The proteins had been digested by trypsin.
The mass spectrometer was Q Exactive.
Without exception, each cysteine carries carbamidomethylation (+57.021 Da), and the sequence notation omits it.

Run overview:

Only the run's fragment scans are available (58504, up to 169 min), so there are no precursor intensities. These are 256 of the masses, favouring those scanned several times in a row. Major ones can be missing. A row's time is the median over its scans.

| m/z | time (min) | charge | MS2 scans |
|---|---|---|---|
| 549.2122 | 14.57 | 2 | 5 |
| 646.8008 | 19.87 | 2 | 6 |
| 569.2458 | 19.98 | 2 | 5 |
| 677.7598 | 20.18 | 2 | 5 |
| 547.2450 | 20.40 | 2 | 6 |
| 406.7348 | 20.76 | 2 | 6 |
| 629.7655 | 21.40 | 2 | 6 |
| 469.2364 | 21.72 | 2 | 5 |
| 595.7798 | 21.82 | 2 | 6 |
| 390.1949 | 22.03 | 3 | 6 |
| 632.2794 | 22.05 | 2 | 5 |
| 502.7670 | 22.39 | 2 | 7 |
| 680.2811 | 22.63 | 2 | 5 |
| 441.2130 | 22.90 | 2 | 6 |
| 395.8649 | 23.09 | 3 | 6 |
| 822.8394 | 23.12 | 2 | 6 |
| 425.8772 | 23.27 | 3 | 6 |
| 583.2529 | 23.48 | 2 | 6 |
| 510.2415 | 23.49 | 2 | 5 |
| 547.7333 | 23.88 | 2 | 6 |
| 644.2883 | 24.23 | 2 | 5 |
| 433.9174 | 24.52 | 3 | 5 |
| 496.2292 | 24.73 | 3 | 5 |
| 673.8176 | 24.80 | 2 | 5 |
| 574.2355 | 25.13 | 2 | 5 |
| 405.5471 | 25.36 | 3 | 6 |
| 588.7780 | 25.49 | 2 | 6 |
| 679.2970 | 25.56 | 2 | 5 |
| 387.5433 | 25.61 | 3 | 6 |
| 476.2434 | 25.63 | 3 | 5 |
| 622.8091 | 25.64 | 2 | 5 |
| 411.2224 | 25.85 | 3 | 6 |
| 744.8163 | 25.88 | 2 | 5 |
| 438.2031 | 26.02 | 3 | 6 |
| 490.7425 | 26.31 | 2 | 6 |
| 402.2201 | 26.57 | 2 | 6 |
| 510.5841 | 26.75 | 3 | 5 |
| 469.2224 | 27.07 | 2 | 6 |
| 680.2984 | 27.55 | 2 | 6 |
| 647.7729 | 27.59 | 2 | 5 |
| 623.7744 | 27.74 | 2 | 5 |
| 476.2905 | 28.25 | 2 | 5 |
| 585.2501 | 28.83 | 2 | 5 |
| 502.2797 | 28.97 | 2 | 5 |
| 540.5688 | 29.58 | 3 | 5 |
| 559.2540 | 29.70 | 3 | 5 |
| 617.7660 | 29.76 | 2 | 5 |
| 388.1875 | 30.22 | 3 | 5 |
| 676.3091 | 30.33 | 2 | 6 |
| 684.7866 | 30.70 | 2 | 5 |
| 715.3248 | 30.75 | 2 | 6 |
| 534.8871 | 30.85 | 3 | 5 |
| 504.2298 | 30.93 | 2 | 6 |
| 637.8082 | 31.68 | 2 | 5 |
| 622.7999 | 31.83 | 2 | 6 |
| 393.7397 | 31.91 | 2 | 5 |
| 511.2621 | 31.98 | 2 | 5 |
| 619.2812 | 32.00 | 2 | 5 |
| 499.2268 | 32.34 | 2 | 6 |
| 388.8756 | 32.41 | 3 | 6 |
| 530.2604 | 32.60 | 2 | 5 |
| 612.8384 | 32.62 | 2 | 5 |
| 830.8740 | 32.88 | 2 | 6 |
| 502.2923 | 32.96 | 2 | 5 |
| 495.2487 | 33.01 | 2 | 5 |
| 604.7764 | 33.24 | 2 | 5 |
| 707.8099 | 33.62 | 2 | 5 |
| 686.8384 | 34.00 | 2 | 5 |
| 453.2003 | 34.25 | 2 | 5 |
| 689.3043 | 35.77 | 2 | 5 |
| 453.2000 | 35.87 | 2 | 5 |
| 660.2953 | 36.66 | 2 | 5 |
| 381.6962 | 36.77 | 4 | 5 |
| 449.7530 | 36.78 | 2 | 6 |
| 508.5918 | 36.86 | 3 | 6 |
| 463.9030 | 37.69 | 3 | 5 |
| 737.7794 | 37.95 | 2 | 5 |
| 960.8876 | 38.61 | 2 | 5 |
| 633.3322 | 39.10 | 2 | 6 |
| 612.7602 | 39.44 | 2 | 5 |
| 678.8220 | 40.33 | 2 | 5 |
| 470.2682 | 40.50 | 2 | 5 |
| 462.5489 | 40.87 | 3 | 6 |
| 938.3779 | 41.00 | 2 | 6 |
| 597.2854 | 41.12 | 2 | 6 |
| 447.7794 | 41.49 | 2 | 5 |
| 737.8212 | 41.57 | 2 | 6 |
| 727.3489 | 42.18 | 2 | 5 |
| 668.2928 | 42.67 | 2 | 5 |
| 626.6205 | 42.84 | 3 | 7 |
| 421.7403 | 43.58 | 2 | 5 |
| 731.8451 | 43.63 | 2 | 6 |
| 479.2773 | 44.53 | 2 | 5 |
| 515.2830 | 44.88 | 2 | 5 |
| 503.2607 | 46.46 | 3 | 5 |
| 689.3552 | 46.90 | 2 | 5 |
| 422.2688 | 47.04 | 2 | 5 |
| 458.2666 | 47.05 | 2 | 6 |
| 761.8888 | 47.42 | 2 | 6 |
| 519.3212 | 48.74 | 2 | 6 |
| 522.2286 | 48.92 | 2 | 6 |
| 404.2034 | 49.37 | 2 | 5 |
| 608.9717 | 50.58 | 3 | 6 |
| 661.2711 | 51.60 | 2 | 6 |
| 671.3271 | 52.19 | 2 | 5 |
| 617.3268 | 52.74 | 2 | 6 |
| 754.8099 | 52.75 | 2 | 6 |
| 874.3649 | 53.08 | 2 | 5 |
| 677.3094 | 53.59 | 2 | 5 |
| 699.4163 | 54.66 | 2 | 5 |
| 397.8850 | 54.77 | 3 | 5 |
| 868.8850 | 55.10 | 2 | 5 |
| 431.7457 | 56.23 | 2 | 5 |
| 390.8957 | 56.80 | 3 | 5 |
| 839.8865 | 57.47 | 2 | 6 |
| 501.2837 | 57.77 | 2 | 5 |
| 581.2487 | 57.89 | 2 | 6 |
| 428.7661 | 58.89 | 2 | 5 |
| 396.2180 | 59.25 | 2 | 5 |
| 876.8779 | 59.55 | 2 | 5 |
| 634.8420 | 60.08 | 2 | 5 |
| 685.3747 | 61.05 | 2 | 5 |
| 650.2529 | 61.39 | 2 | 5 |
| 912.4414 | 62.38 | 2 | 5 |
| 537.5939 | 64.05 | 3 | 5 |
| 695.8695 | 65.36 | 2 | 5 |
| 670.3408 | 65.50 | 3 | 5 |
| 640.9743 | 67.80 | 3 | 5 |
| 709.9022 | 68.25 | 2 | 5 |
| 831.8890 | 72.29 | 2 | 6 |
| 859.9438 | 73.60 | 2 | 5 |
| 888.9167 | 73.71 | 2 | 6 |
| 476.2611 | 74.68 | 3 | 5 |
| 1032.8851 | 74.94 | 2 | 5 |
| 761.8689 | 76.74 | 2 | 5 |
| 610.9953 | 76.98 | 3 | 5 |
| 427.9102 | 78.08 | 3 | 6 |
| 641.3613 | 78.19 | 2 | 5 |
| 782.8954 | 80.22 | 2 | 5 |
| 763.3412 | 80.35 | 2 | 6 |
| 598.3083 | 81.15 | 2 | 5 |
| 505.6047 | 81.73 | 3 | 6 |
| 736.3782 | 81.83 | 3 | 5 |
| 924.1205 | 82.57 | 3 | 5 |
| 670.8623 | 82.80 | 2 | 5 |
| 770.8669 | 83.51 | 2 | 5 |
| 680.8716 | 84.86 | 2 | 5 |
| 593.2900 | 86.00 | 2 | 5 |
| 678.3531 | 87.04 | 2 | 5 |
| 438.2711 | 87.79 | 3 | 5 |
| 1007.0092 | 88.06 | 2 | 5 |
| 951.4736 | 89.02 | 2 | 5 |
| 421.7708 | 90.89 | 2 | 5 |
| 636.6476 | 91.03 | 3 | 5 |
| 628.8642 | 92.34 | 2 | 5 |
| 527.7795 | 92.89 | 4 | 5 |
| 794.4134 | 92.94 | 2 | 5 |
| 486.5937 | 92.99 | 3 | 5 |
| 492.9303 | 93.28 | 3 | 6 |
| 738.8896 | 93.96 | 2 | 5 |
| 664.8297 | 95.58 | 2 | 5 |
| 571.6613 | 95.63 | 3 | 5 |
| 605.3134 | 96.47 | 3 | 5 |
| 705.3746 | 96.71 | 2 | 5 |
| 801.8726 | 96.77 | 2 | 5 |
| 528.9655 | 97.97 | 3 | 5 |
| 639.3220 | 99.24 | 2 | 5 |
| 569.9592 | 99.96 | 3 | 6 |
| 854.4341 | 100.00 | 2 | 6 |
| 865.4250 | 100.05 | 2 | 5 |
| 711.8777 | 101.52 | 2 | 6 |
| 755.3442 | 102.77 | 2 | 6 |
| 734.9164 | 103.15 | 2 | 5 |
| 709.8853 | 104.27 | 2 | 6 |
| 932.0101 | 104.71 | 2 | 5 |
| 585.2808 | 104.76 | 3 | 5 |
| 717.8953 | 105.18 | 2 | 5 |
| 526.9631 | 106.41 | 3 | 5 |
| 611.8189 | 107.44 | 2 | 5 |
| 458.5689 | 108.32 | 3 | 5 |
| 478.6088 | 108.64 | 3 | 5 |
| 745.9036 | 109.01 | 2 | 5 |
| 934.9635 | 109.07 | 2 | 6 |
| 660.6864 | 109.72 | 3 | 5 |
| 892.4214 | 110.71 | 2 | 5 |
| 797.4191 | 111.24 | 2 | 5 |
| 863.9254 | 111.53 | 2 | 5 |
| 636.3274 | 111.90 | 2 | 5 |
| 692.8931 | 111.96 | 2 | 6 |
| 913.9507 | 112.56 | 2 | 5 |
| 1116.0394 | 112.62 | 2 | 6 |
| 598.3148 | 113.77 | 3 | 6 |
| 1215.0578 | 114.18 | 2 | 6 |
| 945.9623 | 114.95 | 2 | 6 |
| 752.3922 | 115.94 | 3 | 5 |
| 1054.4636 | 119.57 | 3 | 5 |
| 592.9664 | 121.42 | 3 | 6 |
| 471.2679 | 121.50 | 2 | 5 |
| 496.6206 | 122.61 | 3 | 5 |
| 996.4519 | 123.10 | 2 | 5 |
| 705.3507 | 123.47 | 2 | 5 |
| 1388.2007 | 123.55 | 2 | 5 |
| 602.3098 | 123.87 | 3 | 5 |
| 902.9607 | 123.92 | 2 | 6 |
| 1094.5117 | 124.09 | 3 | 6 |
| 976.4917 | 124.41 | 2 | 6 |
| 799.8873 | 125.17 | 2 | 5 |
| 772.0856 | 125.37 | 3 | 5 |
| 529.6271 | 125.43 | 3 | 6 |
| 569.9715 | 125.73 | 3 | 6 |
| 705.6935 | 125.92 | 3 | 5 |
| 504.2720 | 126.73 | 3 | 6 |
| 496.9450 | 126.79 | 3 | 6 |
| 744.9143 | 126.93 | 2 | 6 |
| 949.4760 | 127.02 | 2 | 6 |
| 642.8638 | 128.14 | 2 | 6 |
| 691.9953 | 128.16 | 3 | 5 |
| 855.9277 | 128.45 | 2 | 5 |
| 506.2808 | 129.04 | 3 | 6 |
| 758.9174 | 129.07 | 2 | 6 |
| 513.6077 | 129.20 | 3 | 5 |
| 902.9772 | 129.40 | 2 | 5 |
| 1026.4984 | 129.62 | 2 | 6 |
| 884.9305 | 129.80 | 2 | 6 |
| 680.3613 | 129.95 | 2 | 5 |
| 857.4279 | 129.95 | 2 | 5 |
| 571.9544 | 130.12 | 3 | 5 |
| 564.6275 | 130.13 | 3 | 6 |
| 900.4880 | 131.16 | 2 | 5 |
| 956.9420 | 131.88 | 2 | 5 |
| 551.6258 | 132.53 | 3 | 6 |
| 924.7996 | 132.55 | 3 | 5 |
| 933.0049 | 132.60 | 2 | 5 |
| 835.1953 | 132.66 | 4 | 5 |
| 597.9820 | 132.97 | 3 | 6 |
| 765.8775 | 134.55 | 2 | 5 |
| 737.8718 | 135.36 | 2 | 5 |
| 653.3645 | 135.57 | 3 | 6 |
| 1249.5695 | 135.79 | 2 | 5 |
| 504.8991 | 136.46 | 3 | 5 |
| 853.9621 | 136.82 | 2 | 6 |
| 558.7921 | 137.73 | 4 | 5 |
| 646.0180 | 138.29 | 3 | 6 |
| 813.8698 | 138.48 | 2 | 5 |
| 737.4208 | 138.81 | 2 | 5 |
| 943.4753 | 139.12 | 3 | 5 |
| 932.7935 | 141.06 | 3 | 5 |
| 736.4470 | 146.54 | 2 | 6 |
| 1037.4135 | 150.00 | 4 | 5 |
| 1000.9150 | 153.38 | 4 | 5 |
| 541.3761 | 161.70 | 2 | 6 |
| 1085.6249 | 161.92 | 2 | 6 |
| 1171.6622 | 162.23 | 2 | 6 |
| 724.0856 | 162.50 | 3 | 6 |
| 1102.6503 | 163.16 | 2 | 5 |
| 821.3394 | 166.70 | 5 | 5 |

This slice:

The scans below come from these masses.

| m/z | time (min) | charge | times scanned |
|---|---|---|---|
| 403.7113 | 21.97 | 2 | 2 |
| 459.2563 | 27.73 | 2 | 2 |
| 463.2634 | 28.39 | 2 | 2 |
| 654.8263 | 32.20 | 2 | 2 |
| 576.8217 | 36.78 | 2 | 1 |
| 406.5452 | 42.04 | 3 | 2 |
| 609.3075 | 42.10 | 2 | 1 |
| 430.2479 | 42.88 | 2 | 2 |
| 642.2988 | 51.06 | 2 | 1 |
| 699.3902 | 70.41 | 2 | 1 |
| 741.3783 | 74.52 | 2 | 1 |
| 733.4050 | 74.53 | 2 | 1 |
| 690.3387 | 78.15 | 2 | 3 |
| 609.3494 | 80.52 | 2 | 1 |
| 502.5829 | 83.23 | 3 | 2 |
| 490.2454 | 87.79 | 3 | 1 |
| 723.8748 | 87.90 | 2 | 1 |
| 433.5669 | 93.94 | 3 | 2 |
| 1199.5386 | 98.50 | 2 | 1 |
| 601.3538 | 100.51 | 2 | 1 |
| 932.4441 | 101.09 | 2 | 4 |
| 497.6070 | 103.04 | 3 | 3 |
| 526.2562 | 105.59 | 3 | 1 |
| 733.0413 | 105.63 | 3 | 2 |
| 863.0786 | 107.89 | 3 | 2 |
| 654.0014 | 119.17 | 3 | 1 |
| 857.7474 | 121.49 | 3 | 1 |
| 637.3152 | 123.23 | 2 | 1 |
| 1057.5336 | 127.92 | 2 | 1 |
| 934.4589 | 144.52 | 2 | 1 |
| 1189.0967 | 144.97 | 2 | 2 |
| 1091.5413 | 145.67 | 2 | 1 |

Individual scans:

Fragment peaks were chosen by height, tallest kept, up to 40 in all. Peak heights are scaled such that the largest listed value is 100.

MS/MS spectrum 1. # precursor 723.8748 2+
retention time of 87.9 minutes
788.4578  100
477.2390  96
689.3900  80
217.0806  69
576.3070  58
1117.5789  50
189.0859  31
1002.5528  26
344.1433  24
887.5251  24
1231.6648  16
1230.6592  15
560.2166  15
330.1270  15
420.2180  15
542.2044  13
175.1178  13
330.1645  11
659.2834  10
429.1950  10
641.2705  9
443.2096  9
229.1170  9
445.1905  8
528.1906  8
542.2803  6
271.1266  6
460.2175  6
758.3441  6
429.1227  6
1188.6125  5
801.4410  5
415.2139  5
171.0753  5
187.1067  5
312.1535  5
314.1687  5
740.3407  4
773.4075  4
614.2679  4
Sequence: SEIDDVVLVGGSTR
Probability correct: 98%
Fragment annotation:
y1 175.1178
y4 420.2180
y5 477.2390
y6 576.3070
y7 689.3900
y8 788.4578
y9 887.5251
y10 1002.5528
y11 1117.5789
y12 1230.6592
b2 217.0806
b3 330.1645
b4 445.1905
b5 560.2166
b6 659.2834
y5-NH3 460.2175
b3-H2O 312.1535
b5-H2O 542.2044
b6-H2O 641.2705
b7-H2O 740.3407
a2 189.0859
internal ID 229.1170
internal DVV 314.1687
internal DDV 330.1270
internal IDD 344.1433
internal DDVV 429.1950
internal IDDV 443.2096
y12 iso1 1231.6648

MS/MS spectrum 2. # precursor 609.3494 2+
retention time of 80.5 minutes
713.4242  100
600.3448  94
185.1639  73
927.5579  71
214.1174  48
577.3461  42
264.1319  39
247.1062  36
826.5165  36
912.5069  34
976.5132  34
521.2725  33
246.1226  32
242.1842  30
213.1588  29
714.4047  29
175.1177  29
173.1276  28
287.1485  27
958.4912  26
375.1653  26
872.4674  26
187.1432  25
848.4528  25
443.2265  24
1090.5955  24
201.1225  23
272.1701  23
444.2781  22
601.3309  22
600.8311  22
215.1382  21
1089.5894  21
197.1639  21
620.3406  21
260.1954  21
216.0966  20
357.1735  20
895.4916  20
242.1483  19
Sequence: KLDLQVGGM(ox)LK
Probability correct: 98%
Fragment annotation:
y2 260.1954
y5 521.2725
y6 620.3406
y9 976.5132
y10 1089.5894
b2 242.1842
b9 958.4912
y9-CH4SO 912.5069
p-CH4SO 2+ 577.3461
p-H2O 2+ 600.3448
p-NH3 2+ 600.8311
internal VGG 214.1174
internal DLQ 357.1735
internal GGM(ox)L 375.1653
p-NH3 2+ iso1 601.3309
y10 iso1 1090.5955

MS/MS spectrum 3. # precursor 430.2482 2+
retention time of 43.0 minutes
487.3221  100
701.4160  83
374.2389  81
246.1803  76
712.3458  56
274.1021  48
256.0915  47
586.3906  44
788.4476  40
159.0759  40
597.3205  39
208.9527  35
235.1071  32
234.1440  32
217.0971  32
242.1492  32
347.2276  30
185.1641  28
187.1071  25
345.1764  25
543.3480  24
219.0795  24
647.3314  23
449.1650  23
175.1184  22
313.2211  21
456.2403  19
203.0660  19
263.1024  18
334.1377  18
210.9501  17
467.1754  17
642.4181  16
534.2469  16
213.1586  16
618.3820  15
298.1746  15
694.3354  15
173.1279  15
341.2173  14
Sequence: ASDVIGAVK
Probability correct: 99%
Fragment annotation:
y2 246.1803
y4 374.2389
y5 487.3221
y6 586.3906
y7 701.4160
y8 788.4476
b2 159.0759
b3 274.1021
b3-H2O 256.0915
internal VI-CO 185.1641
internal SD 203.0660
internal VI 213.1586
internal IGA 242.1492
internal VIGA 341.2173

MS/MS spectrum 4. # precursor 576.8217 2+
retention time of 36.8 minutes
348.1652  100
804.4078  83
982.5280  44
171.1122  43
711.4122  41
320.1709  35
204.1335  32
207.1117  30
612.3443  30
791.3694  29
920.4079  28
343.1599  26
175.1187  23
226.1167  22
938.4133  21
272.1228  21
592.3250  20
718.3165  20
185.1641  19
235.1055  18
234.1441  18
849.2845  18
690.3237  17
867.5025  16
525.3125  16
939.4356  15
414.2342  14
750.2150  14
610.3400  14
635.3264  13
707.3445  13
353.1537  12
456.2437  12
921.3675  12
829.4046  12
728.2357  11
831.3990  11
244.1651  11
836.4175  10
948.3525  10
Sequence: AVDGVVSHQIK
Probability correct: 99%
Fragment annotation:
y4 525.3125
y5 612.3443
y6 711.4122
y8 867.5025
y9 982.5280
b2 171.1122
b4 343.1599
internal VDG 272.1228
internal SHQ 353.1537

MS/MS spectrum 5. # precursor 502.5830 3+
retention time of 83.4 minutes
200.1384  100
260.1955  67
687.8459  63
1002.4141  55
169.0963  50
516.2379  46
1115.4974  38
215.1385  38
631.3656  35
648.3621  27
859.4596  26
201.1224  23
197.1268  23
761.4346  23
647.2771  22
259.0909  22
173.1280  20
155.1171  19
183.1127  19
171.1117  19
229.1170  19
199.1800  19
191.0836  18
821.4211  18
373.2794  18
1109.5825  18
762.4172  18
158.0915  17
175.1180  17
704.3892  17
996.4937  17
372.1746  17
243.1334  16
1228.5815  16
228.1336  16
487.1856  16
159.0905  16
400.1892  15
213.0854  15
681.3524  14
Sequence: MSE(me)RD(me)PMEEIIK
Probability correct: 35%
Also possible: MSER(me)D(me)PMEEIIK 30%; MSE(me)R(me)DPMEEIIK 25%
Localization is not certain.
Fragment annotation for the leading candidate:
y2 260.1955
y3 373.2794
y5 631.3656
y6 762.4172
y7 859.4596
y11 2+ 687.8459
b5 647.2771
a2 191.0836
internal EEI 372.1746
internal D(me)PME 487.1856
internal SE(me)RD(me) 516.2379

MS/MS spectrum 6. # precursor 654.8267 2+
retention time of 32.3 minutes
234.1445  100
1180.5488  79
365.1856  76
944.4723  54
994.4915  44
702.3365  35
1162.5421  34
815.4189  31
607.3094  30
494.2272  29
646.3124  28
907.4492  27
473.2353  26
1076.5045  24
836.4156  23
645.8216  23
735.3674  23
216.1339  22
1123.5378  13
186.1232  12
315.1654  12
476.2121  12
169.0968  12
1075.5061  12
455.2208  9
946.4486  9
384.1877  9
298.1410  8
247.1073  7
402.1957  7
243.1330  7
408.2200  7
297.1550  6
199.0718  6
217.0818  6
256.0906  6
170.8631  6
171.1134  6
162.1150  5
Sequence: KGESQTAMELSK
Probability correct: 99%
Fragment annotation:
y2 234.1445
y5 607.3094
y8 907.4492
y9 994.4915
y10 1123.5378
y11 1180.5488
b2 186.1232
b3 315.1654
b4 402.1957
b7 702.3365
b10 1075.5061
b11 1162.5421
y2-H2O 216.1339
b2-NH3 169.0968
b3-H2O 297.1550
b3-NH3 298.1410
b4-H2O 384.1877
p-H2O 2+ 645.8216
p-NH3 2+ 646.3124
internal ES-H2O 199.0718
internal ES 217.0818
internal EL 243.1330

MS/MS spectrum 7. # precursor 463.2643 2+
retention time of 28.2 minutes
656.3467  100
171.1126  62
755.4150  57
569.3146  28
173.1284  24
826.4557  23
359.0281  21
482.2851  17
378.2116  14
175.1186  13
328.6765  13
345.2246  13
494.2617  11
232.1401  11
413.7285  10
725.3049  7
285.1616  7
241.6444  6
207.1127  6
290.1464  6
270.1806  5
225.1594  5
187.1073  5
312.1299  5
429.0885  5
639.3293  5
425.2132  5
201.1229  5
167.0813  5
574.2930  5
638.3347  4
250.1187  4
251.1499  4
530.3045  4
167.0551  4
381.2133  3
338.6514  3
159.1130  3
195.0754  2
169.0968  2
Sequence: VAVSSHLGR
Probability correct: 99%
Fragment annotation:
y1 175.1186
y2 232.1401
y3 345.2246
y4 482.2851
y4 2+ 241.6444
y5 569.3146
y5 2+ 285.1616
y6 656.3467
y6 2+ 328.6765
y7 755.4150
y7 2+ 378.2116
y8 826.4557
y8 2+ 413.7285
b2 171.1126
b3 270.1806
y6-H2O 638.3347
internal VS-CO 159.1130
internal VS-H2O 169.0968
internal VS 187.1073
internal HL 251.1499
internal SSH 312.1299
internal SSHL 425.2132

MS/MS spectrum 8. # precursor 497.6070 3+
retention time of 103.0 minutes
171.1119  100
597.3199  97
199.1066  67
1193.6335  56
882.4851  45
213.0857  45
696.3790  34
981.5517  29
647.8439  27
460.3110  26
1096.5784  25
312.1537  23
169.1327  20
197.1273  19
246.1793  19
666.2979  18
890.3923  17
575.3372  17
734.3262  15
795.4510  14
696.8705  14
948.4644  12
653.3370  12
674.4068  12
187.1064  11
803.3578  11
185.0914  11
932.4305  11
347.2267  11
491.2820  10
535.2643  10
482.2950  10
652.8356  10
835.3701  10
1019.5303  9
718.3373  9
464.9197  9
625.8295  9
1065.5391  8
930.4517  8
Sequence: no reliable match

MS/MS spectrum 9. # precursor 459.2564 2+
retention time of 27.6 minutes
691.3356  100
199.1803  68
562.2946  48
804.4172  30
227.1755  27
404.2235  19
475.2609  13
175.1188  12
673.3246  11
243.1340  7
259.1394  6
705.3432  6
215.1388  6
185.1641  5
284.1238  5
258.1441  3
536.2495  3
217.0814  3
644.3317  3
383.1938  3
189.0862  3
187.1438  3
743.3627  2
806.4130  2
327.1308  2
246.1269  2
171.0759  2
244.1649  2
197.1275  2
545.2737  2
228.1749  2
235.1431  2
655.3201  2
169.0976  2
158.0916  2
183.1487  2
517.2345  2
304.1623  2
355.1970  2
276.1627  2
Sequence: ILESAGATR
Probability correct: 99%
Fragment annotation:
y1 175.1188
y2 276.1627
y4 404.2235
y5 475.2609
y6 562.2946
y7 691.3356
y8 804.4172
b2 227.1755
y1-NH3 158.0916
y2-NH3 259.1394
y6-NH3 545.2737
y7-H2O 673.3246
a2 199.1803
internal ES-CO 189.0862
internal LE-CO 215.1388
internal ES 217.0814
internal LE 243.1340

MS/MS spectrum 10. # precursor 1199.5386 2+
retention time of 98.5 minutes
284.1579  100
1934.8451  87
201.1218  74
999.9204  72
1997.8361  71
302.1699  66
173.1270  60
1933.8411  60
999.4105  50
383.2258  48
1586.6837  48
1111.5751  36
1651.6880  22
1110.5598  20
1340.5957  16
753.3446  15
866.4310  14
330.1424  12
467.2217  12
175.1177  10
Sequence: TVTVPSYYM(ox)DETEITNAEYR
Probability correct: 90%
Fragment annotation:
y1 175.1177
y3 467.2217
y6 753.3446
y7 866.4310
y11 1340.5957
y16 1997.8361
y16 2+ 999.4105
b2 201.1218
b3 302.1699
y13-CH4SO 1586.6837
y16-CH4SO 1933.8411
b3-H2O 284.1579
b4-H2O 383.2258
a2 173.1270
y16 2+ iso1 999.9204
y16-CH4SO iso1 1934.8451

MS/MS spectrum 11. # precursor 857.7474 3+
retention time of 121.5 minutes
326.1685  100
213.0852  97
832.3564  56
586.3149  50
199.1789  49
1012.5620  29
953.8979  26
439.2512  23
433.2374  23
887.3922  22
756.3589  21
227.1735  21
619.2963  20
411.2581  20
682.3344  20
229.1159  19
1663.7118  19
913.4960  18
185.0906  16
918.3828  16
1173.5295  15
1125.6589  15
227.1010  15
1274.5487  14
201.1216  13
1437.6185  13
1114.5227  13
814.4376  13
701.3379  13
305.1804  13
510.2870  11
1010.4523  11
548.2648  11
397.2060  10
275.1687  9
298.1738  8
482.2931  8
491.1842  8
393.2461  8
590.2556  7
Sequence: IIPDLLAGDPEYCNIMHADGAGTK
Probability correct: 99%
Fragment annotation:
y3 305.1804
y5 433.2374
y6 548.2648
y7 619.2963
y8 756.3589
y9 887.3922
y11 1114.5227
y12 1274.5487
y13 1437.6185
y15 1663.7118
y15 2+ 832.3564
y17 2+ 918.3828
y18 2+ 953.8979
y19 2+ 1010.4523
b2 227.1735
b4 439.2512
a2 199.1789
a4 411.2581
internal PD-CO 185.0906
internal DL-CO 201.1216
internal PD 213.0852
internal PE 227.1010
internal DL 229.1159
internal IPD 326.1685
internal PDLLA 510.2870

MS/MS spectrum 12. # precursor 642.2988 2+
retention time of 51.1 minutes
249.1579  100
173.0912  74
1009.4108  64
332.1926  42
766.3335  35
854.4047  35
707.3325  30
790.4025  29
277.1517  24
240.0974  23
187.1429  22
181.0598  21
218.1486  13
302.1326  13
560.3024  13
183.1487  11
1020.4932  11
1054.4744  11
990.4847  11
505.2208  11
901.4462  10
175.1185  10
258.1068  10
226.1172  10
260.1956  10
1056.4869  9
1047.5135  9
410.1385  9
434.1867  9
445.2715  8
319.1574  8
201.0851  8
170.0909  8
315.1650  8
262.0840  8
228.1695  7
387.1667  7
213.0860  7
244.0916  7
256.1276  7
Sequence: TAEQFM(ox)DINAK
Probability correct: 99%
Fragment annotation:
y2 218.1486
y3 332.1926
y4 445.2715
y5 560.3024
y6 707.3325
y7 854.4047
b2 173.0912
b3 302.1326
y3-NH3 315.1650
y7-CH4SO 790.4025
internal FM(ox)D 410.1385

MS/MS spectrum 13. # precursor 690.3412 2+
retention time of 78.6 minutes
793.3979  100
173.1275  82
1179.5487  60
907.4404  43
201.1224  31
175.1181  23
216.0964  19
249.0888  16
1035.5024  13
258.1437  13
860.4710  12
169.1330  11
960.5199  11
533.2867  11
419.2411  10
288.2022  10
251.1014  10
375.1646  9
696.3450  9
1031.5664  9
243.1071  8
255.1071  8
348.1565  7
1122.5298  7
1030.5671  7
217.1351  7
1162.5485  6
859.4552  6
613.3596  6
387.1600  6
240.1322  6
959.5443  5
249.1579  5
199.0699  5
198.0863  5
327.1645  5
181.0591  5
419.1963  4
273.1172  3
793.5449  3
Sequence: SIGSQNPYNMIR
Probability correct: 98%
Fragment annotation:
y1 175.1181
y2 288.2022
y3 419.2411
y4 533.2867
y5 696.3450
y6 793.3979
y7 907.4404
y8 1035.5024
y9 1122.5298
y10 1179.5487
b2 201.1224
b3 258.1437
b3-H2O 240.1322
b4-H2O 327.1645
a2 173.1275
internal SQ-H2O 198.0863
internal SQ 216.0964
internal QN 243.1071
internal GSQ-H2O 255.1071
internal GSQ 273.1172
internal NPY 375.1646
internal GSQN 387.1600

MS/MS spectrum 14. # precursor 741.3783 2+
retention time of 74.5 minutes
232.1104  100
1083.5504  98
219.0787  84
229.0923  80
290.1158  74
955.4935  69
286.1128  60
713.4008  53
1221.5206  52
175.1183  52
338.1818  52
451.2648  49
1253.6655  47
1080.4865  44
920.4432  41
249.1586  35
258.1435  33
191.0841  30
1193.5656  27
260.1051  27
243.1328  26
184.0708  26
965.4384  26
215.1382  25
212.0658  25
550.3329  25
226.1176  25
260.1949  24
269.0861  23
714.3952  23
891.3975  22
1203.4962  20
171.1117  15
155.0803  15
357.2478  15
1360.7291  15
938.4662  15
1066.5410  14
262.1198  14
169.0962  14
Sequence: NNGLQNQYVIYR
Probability correct: 99%
Fragment annotation:
y1 175.1183
y2 338.1818
y3 451.2648
y4 550.3329
y5 713.4008
y7 955.4935
y8 1083.5504
y10 1253.6655
b2 229.0923
b3 286.1128
y7-NH3 938.4662
y8-NH3 1066.5410
b2-NH3 212.0658
b3-NH3 269.0861
internal GL 171.1117

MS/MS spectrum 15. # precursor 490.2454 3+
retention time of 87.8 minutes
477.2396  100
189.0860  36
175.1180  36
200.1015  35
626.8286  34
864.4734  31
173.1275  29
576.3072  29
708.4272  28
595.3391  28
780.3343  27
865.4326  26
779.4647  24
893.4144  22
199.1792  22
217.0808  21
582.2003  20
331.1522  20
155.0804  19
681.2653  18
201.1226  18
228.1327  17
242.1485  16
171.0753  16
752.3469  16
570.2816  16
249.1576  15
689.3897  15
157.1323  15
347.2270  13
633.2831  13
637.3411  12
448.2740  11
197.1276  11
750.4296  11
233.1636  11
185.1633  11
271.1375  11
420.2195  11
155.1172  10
Against scan 1, this peptide measures about 21.98 Da heavier. Recurring here: scan 1's b2, y1, y4, y5, y6 and y7. Moved by the same mass: that scan's b5 to 582.2003, b6 to 681.2653.
Sequence: SEIDDVVLVGGSTR plus a sodium ion in place of a proton (+21.982 Da), site not determined
Probability correct: 90%
Fragment annotation:
y1 175.1180
y4 420.2195
y5 477.2396
y6 576.3072
y7 689.3897
y11 2+ 570.2816
y12 2+ 626.8286
b2 217.0808
b5 582.2003
b6 681.2653
b7 780.3343
b8 893.4144
a2 189.0860

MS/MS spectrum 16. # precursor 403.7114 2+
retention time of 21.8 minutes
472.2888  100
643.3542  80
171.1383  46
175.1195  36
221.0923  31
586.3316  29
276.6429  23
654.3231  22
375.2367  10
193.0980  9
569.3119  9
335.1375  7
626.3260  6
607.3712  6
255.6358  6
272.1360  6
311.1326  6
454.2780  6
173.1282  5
Sequence: YGNPTVR
Probability correct: 98%
Fragment annotation:
y1 175.1195
y3 375.2367
y4 472.2888
y5 586.3316
y6 643.3542
b2 221.0923
b3 335.1375
y4-H2O 454.2780
y5-NH3 569.3119
y6-NH3 626.3260
a2 193.0980

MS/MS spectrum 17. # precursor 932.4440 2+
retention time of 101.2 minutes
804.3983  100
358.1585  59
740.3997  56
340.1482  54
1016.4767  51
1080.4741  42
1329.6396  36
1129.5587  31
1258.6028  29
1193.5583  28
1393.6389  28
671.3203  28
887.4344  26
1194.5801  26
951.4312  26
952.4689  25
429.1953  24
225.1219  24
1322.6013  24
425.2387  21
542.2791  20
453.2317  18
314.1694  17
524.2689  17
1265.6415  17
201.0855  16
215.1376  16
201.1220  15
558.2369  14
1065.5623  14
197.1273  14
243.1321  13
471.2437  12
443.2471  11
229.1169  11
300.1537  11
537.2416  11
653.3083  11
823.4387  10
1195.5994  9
Sequence: ELELAEVEM(ox)PGLMACR
Probability correct: 25%
Also possible: ELDIAGDEDNRKWM(ox)R 15%; none of these 60%
Different peptides fit this precursor.
Fragment annotation for the leading candidate:
y7 804.3983
y8 951.4312
y9 1080.4741
b2 243.1321
b2-H2O 225.1219
a2 215.1376
internal AEV 300.1537
internal ELA 314.1694
internal EVE-H2O 340.1482
internal EVE 358.1585
internal AEVE 429.1953

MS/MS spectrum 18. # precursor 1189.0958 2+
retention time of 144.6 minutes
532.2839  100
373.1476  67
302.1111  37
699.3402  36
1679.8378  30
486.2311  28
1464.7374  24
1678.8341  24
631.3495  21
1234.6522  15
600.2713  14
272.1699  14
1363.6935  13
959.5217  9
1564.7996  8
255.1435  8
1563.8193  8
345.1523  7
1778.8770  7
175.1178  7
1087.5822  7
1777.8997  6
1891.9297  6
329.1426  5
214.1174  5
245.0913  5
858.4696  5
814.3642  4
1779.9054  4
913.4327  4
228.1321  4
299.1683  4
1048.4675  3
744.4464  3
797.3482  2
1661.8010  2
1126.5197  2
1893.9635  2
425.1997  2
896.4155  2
Sequence: FD(-h2o)GALNVDVTEFQTNLVPYPR
Probability correct: 90%
Fragment annotation:
y1 175.1178
y2 272.1699
y4 532.2839
y5 631.3495
y7 858.4696
y8 959.5217
y9 1087.5822
y10 1234.6522
y11 1363.6935
y12 1464.7374
y13 1563.8193
y14 1678.8341
y15 1777.8997
y16 1891.9297
b2 245.0913
b3 302.1111
b4 373.1476
b5 486.2311
b6 600.2713
b7 699.3402
b8 814.3642
b9 913.4327
y2-NH3 255.1435
y14-NH3 1661.8010
b8-NH3 797.3482
b9-NH3 896.4155
a4 345.1523
internal NV 214.1174
internal LN 228.1321
internal ALN 299.1683
internal NVD 329.1426
y14 iso1 1679.8378

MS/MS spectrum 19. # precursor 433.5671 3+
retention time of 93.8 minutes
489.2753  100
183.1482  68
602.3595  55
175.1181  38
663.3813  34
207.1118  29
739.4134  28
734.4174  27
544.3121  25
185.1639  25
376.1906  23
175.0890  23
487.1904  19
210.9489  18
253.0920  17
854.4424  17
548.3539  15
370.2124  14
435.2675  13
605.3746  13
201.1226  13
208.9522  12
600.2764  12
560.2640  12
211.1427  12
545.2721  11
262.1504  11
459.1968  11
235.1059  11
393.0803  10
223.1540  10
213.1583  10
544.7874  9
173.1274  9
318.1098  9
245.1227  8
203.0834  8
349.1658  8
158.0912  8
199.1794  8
Sequence: PISFDHILNSR
Probability correct: 99%
Fragment annotation:
y1 175.1181
y2 262.1504
y3 376.1906
y4 489.2753
y5 602.3595
y6 739.4134
y6 2+ 370.2124
y7 854.4424
b2 211.1427
b5 560.2640
b6 2+ 349.1658
y1-NH3 158.0912
y2-NH3 245.1227
a2 183.1482
internal IS-CO 173.1274
internal IS 201.1226
internal SF-CO 207.1118
internal SF 235.1059
internal DH 253.0920
internal SFDH 487.1904

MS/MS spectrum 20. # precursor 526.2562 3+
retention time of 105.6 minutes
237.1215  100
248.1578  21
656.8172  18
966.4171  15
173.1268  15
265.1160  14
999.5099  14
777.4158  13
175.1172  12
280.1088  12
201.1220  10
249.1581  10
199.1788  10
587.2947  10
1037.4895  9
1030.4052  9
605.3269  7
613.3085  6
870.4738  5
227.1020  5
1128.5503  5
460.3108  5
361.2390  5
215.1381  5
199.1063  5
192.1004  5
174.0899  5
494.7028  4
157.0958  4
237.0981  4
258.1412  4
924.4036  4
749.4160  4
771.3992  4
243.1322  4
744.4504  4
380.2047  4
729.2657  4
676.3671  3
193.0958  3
Sequence: TYSPEEVSAMVLTK and a sodium ion in place of a proton (+21.982 Da), position not fixed by the fragments
Probability correct: 90%
Fragment annotation:
y2 248.1578
y3 361.2390
y4 460.3108
y7 749.4160
y9 999.5099
y10 1128.5503
y11 2+ 613.3085
y12 2+ 656.8172
b2 265.1160
b6 729.2657
a2 237.1215
internal PE-CO 199.1063
internal LT 215.1381
internal PE 227.1020
internal VSA 258.1412

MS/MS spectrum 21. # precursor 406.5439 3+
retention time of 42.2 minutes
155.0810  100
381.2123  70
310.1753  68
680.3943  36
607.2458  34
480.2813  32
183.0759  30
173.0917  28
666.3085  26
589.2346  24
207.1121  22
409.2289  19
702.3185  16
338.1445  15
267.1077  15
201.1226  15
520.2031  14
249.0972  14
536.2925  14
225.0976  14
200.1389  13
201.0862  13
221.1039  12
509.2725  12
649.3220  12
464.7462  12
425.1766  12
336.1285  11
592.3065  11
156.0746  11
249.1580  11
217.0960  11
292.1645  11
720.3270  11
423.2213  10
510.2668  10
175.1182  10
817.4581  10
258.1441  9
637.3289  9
Sequence: EAAEHSLVAYK
Probability correct: 99%
Fragment annotation:
y2 310.1753
y3 381.2123
y4 480.2813
y6 680.3943
y7 817.4581
y7 2+ 409.2289
y9 2+ 509.2725
b2 201.0862
y2-H2O 292.1645
y8-H2O 2+ 464.7462
b2-H2O 183.0759
b6-H2O 607.2458
b7-H2O 720.3270
a2 173.0917
internal SL 201.1226
internal HS 225.0976
internal EH-H2O 249.0972
internal EH 267.1077
internal AEH 338.1445
internal AEHS 425.1766

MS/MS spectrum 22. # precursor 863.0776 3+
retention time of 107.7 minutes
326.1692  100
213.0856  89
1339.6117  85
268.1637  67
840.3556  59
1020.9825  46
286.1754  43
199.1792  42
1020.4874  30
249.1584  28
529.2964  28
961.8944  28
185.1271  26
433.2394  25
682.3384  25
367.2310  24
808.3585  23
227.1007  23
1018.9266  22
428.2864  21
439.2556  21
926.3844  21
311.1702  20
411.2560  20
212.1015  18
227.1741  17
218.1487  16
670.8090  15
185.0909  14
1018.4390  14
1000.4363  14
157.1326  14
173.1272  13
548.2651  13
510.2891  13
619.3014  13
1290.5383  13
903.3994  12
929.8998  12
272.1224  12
Compared with scan 11, this peptide measures about 15.99 Da heavier. Recurring here: that scan's b2, b4, y5, y6 and y7. Shifted by that mass, divided by the ion's charge: that scan's y9 to 903.3994, y12 to 1290.5383, y15 2+ to 840.3556, y17 2+ to 926.3844, y18 2+ to 961.8944.
Sequence: IIPDLLAGDPEYCNIM(ox)HADGAGTK
Probability correct: 90%
Fragment annotation:
y5 433.2394
y6 548.2651
y7 619.3014
y9 903.3994
y12 1290.5383
y15 2+ 840.3556
y17 2+ 926.3844
y18 2+ 961.8944
y19 2+ 1018.4390
b2 227.1741
b4 439.2556
b18 2+ 1020.4874
y15-CH4SO 2+ 808.3585
y18-CH4SO 2+ 929.8998
a2 199.1792
a4 411.2560
internal IPD 326.1692
internal PDLLA 510.2891
b18 2+ iso1 1020.9825

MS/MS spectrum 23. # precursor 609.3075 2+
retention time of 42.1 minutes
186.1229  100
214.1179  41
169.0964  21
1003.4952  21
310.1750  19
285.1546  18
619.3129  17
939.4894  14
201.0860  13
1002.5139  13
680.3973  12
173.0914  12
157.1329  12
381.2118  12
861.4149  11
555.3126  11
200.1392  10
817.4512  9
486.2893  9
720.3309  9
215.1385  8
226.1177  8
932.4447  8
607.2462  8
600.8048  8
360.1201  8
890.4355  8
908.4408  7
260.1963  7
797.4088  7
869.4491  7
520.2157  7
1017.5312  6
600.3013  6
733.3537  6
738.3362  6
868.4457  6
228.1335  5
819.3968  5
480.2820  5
The same neutral mass as scan 21, at another charge and at about the same time. The peaks in common include scan 21's b2, y2, y3, y4, y6 and y7.
Sequence: EAAEHSLVAYK
Probability correct: 90%
Fragment annotation:
y2 310.1750
y3 381.2118
y4 480.2820
y6 680.3973
y7 817.4512
y9 1017.5312
b2 201.0860
b7 738.3362
b9 908.4408
b5-H2O 520.2157
b6-H2O 607.2462
b7-H2O 720.3309
b8-H2O 819.3968
b9-H2O 890.4355
a2 173.0914
p-H2O 2+ 600.3013
p-H2O 2+ iso1 600.8048

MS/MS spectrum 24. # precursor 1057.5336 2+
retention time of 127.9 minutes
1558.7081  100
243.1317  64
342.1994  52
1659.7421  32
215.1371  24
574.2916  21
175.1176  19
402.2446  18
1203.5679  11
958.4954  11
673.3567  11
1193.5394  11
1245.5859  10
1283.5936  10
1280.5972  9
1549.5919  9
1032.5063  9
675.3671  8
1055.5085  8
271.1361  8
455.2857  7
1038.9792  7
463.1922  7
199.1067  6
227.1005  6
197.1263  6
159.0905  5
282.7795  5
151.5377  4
Sequence: LEVITPEENMGDIVGDLNR
Probability correct: 90%
Fragment annotation:
y1 175.1176
y3 402.2446
y5 574.2916
y6 673.3567
y9 958.4954
y11 1203.5679
y14 1558.7081
y15 1659.7421
b2 243.1317
b3 342.1994
b4 455.2857
a2 215.1371
internal TP 199.1067
internal PE 227.1005

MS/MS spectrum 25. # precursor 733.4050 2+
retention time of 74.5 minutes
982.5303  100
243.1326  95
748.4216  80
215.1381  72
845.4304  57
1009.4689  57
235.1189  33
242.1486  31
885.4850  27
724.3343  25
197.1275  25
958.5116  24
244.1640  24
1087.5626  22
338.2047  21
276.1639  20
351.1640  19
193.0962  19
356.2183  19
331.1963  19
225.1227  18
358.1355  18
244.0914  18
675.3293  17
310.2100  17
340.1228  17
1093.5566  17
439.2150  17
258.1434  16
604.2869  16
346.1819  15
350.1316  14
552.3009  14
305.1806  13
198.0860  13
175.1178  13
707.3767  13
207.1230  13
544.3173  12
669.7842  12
Sequence: ELLQPHPVLYEK
Probability correct: 99%
Fragment annotation:
y3 439.2150
y4 552.3009
y6 748.4216
y7 885.4850
y8 982.5303
b2 243.1326
b3 356.2183
y2-H2O 258.1434
y9-NH3 1093.5566
b2-H2O 225.1227
b3-H2O 338.2047
a2 215.1381
internal PV 197.1275
internal PH-CO 207.1230
internal PH 235.1189
internal LQ 242.1486
internal PVL 310.2100

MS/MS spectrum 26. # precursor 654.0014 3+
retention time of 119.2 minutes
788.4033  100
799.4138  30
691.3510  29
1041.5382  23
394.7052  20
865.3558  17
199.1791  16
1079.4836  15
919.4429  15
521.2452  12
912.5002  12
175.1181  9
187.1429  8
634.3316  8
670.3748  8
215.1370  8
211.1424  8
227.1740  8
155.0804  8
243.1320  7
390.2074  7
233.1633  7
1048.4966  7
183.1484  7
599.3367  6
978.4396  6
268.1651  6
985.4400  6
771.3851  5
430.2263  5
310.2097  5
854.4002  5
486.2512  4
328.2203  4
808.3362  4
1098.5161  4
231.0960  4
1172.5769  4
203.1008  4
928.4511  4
Sequence: KELDIAE(me)VEMPGLMNTR
Probability correct: 35%
Also possible: KELDIAEVE(me)MPGLMNTR 10%; none of these 55%
Localization is not certain.
Fragment annotation for the leading candidate:
y1 175.1181
y3 390.2074
y4 521.2452
y5 634.3316
y6 691.3510
y7 788.4033
y7 2+ 394.7052
y8 919.4429
y9 1048.4966
b4 486.2512
b5 599.3367
b6 670.3748
b8 912.5002
b9 1041.5382
b10 1172.5769
y7-NH3 771.3851
internal PG 155.0804
internal EL-CO 215.1370
internal EL 243.1320
internal PGL 268.1651

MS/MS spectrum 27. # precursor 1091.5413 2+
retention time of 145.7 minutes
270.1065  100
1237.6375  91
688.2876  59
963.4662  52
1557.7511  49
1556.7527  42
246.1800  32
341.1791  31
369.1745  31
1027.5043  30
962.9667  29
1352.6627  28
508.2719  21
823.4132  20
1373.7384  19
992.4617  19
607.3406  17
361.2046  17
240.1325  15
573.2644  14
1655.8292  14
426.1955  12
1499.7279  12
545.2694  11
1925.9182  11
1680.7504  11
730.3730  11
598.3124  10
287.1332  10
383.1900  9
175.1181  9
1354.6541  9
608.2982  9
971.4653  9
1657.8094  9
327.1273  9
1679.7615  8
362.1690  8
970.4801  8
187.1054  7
Sequence: GSLPGDVGFDPLGFSEVFDVK
Probability correct: 99%
Fragment annotation:
y2 246.1800
y3 361.2046
y4 508.2719
y5 607.3406
y7 823.4132
y8 970.4801
y9 1027.5043
y11 1237.6375
y12 1352.6627
y13 1499.7279
y14 1556.7527
y15 1655.8292
y18 2+ 962.9667
b3-H2O 240.1325
b7-H2O 608.2982
internal PGD 270.1065
internal VFD 362.1690
internal PGDV 369.1745
internal LPGD 383.1900
internal PGDVG 426.1955
internal PGDVGF 573.2644
y18 2+ iso1 963.4662
y14 iso1 1557.7511

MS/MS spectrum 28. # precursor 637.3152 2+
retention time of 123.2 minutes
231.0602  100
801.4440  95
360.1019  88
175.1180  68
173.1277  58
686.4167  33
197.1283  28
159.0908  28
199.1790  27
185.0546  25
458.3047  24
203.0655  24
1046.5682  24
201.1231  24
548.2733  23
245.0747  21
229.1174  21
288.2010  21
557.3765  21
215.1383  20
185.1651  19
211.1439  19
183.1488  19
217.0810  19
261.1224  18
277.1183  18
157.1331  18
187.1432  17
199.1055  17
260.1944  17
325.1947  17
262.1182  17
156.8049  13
Sequence: DDEIDEVLGLR
Probability correct: 99%
Fragment annotation:
y1 175.1180
y2 288.2010
y4 458.3047
y5 557.3765
y6 686.4167
y7 801.4440
b2 231.0602
b3 360.1019
a2 203.0655
internal ID-CO 201.1231
internal DE-CO 217.0810
internal ID 229.1174
internal DE 245.0747

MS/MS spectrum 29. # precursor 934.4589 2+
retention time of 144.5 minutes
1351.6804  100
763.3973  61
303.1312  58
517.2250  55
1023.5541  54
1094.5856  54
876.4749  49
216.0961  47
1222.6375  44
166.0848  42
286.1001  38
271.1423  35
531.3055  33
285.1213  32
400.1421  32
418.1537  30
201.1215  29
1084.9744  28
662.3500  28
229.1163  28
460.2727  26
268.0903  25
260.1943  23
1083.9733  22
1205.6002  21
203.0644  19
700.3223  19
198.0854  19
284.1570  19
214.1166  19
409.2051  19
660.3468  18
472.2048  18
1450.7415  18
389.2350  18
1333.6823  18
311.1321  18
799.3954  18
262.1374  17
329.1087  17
Sequence: DSTNVEQAFITMAAEIK
Probability correct: 99%
Fragment annotation:
y2 260.1943
y3 389.2350
y4 460.2727
y5 531.3055
y6 662.3500
y7 763.3973
y8 876.4749
y9 1023.5541
y10 1094.5856
y11 1222.6375
y12 1351.6804
y13 1450.7415
b2 203.0644
b4 418.1537
b5 517.2250
y11-NH3 1205.6002
y12-H2O 1333.6823
b3-H2O 286.1001
b4-H2O 400.1421
internal TN-H2O 198.0854
internal VE-CO 201.1215
internal NV 214.1166
internal TN 216.0961
internal VE 229.1163

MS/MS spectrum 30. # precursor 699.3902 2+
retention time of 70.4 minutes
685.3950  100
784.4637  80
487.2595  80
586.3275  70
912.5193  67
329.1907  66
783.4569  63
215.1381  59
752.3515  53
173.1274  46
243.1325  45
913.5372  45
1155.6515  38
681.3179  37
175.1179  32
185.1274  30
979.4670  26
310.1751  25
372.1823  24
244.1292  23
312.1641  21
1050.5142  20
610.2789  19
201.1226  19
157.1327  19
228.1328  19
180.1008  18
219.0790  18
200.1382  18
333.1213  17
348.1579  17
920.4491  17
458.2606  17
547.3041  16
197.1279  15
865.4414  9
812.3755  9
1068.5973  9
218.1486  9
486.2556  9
Sequence: VEAGQQVVVGTPGR as its M+1 isotope
Probability correct: 90%
Fragment annotation:
y1 175.1179
y3 329.1907
y5 487.2595
y6 586.3275
y7 685.3950
y8 784.4637
y9 912.5193
y3-NH3 312.1641
a2 201.1226
internal QV-CO 200.1382
internal QV 228.1328

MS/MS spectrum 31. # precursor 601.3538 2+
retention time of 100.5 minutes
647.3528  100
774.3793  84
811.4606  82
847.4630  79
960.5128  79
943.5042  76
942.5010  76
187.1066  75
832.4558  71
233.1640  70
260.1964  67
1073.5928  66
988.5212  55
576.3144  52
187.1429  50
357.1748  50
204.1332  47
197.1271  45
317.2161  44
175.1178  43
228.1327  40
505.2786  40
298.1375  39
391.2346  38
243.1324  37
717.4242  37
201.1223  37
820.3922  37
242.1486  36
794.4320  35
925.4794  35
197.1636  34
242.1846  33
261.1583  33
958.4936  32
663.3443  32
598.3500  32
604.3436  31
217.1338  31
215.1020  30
Relative to scan 2, the neutral mass is about 15.99 Da lighter. Shared peaks include scan 2's b2 and y2. Shifted by that mass: scan 2's b9 to 942.5010, y5 to 505.2786, y6 to 604.3436, y9 to 960.5128, y10 to 1073.5928.
Sequence: KLDLQVGGMLK
Probability correct: 98%
Fragment annotation:
y2 260.1964
y3 391.2346
y5 505.2786
y6 604.3436
y9 960.5128
y10 1073.5928
b2 242.1846
b5 598.3500
b8 811.4606
b9 942.5010
b8-NH3 794.4320
b9-NH3 925.4794
internal DLQ 357.1748
b9 iso1 943.5042

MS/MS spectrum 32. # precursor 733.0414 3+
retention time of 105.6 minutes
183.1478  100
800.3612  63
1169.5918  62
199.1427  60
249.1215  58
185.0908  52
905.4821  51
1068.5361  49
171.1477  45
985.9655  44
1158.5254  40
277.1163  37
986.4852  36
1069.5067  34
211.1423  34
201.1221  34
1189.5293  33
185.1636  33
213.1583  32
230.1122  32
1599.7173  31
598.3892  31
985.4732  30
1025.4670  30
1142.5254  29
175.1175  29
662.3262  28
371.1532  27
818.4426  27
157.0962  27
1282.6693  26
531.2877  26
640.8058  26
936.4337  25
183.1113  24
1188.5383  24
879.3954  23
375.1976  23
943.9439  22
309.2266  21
Sequence: KVVISAPSADAPMFVMGVNNK, carrying a sodium ion in place of a proton (+21.982 Da) at an undetermined site
Probability correct: 40%
Also possible: none of these 60%
Fragment annotation:
y3 375.1976
y5 531.2877
y6 662.3262
y15 1599.7173
y15 2+ 800.3612
y17 2+ 879.3954
y19 2+ 985.4732
b6 598.3892
b2-NH3 211.1423
b3-H2O 309.2266

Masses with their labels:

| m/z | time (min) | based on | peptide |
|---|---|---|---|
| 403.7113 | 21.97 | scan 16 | YGNPTVR |
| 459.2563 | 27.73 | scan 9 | ILESAGATR |
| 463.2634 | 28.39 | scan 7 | VAVSSHLGR |
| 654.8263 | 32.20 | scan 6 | KGESQTAMELSK |
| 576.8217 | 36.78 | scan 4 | AVDGVVSHQIK |
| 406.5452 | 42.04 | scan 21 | EAAEHSLVAYK |
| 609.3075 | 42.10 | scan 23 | EAAEHSLVAYK |
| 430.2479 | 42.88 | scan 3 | ASDVIGAVK |
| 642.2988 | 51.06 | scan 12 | TAEQFM(ox)DINAK |
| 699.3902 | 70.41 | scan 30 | VEAGQQVVVGTPGR as its M+1 isotope |
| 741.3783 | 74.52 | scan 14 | NNGLQNQYVIYR |
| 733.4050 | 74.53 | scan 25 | ELLQPHPVLYEK |
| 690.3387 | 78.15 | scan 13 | SIGSQNPYNMIR |
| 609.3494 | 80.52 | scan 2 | KLDLQVGGM(ox)LK |
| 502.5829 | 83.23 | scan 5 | MSE(me)RD(me)PMEEIIK (site uncertain) |
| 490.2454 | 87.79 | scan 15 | SEIDDVVLVGGSTR + a sodium ion in place of a proton (+21.982 Da) (site open) |
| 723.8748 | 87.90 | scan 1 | SEIDDVVLVGGSTR |
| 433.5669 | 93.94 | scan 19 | PISFDHILNSR |
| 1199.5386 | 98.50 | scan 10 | TVTVPSYYM(ox)DETEITNAEYR |
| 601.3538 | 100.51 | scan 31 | KLDLQVGGMLK |
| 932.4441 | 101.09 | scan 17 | ELELAEVEM(ox)PGLMACR (only a guess) |
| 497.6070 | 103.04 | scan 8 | unknown |
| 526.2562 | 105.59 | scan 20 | TYSPEEVSAMVLTK plus a sodium ion in place of a proton (+21.982 Da), site not determined |
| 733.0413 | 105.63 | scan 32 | KVVISAPSADAPMFVMGVNNK plus a sodium ion in place of a proton (+21.982 Da), site not determined (only a guess) |
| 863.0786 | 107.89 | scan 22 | IIPDLLAGDPEYCNIM(ox)HADGAGTK |
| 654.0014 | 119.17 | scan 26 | KELDIAE(me)VEMPGLMNTR (only a guess) |
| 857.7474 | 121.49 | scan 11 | IIPDLLAGDPEYCNIMHADGAGTK |
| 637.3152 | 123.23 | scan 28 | DDEIDEVLGLR |
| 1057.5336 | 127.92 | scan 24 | LEVITPEENMGDIVGDLNR |
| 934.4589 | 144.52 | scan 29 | DSTNVEQAFITMAAEIK |
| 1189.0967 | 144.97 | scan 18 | FD(-h2o)GALNVDVTEFQTNLVPYPR |
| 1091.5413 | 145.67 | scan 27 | GSLPGDVGFDPLGFSEVFDVK |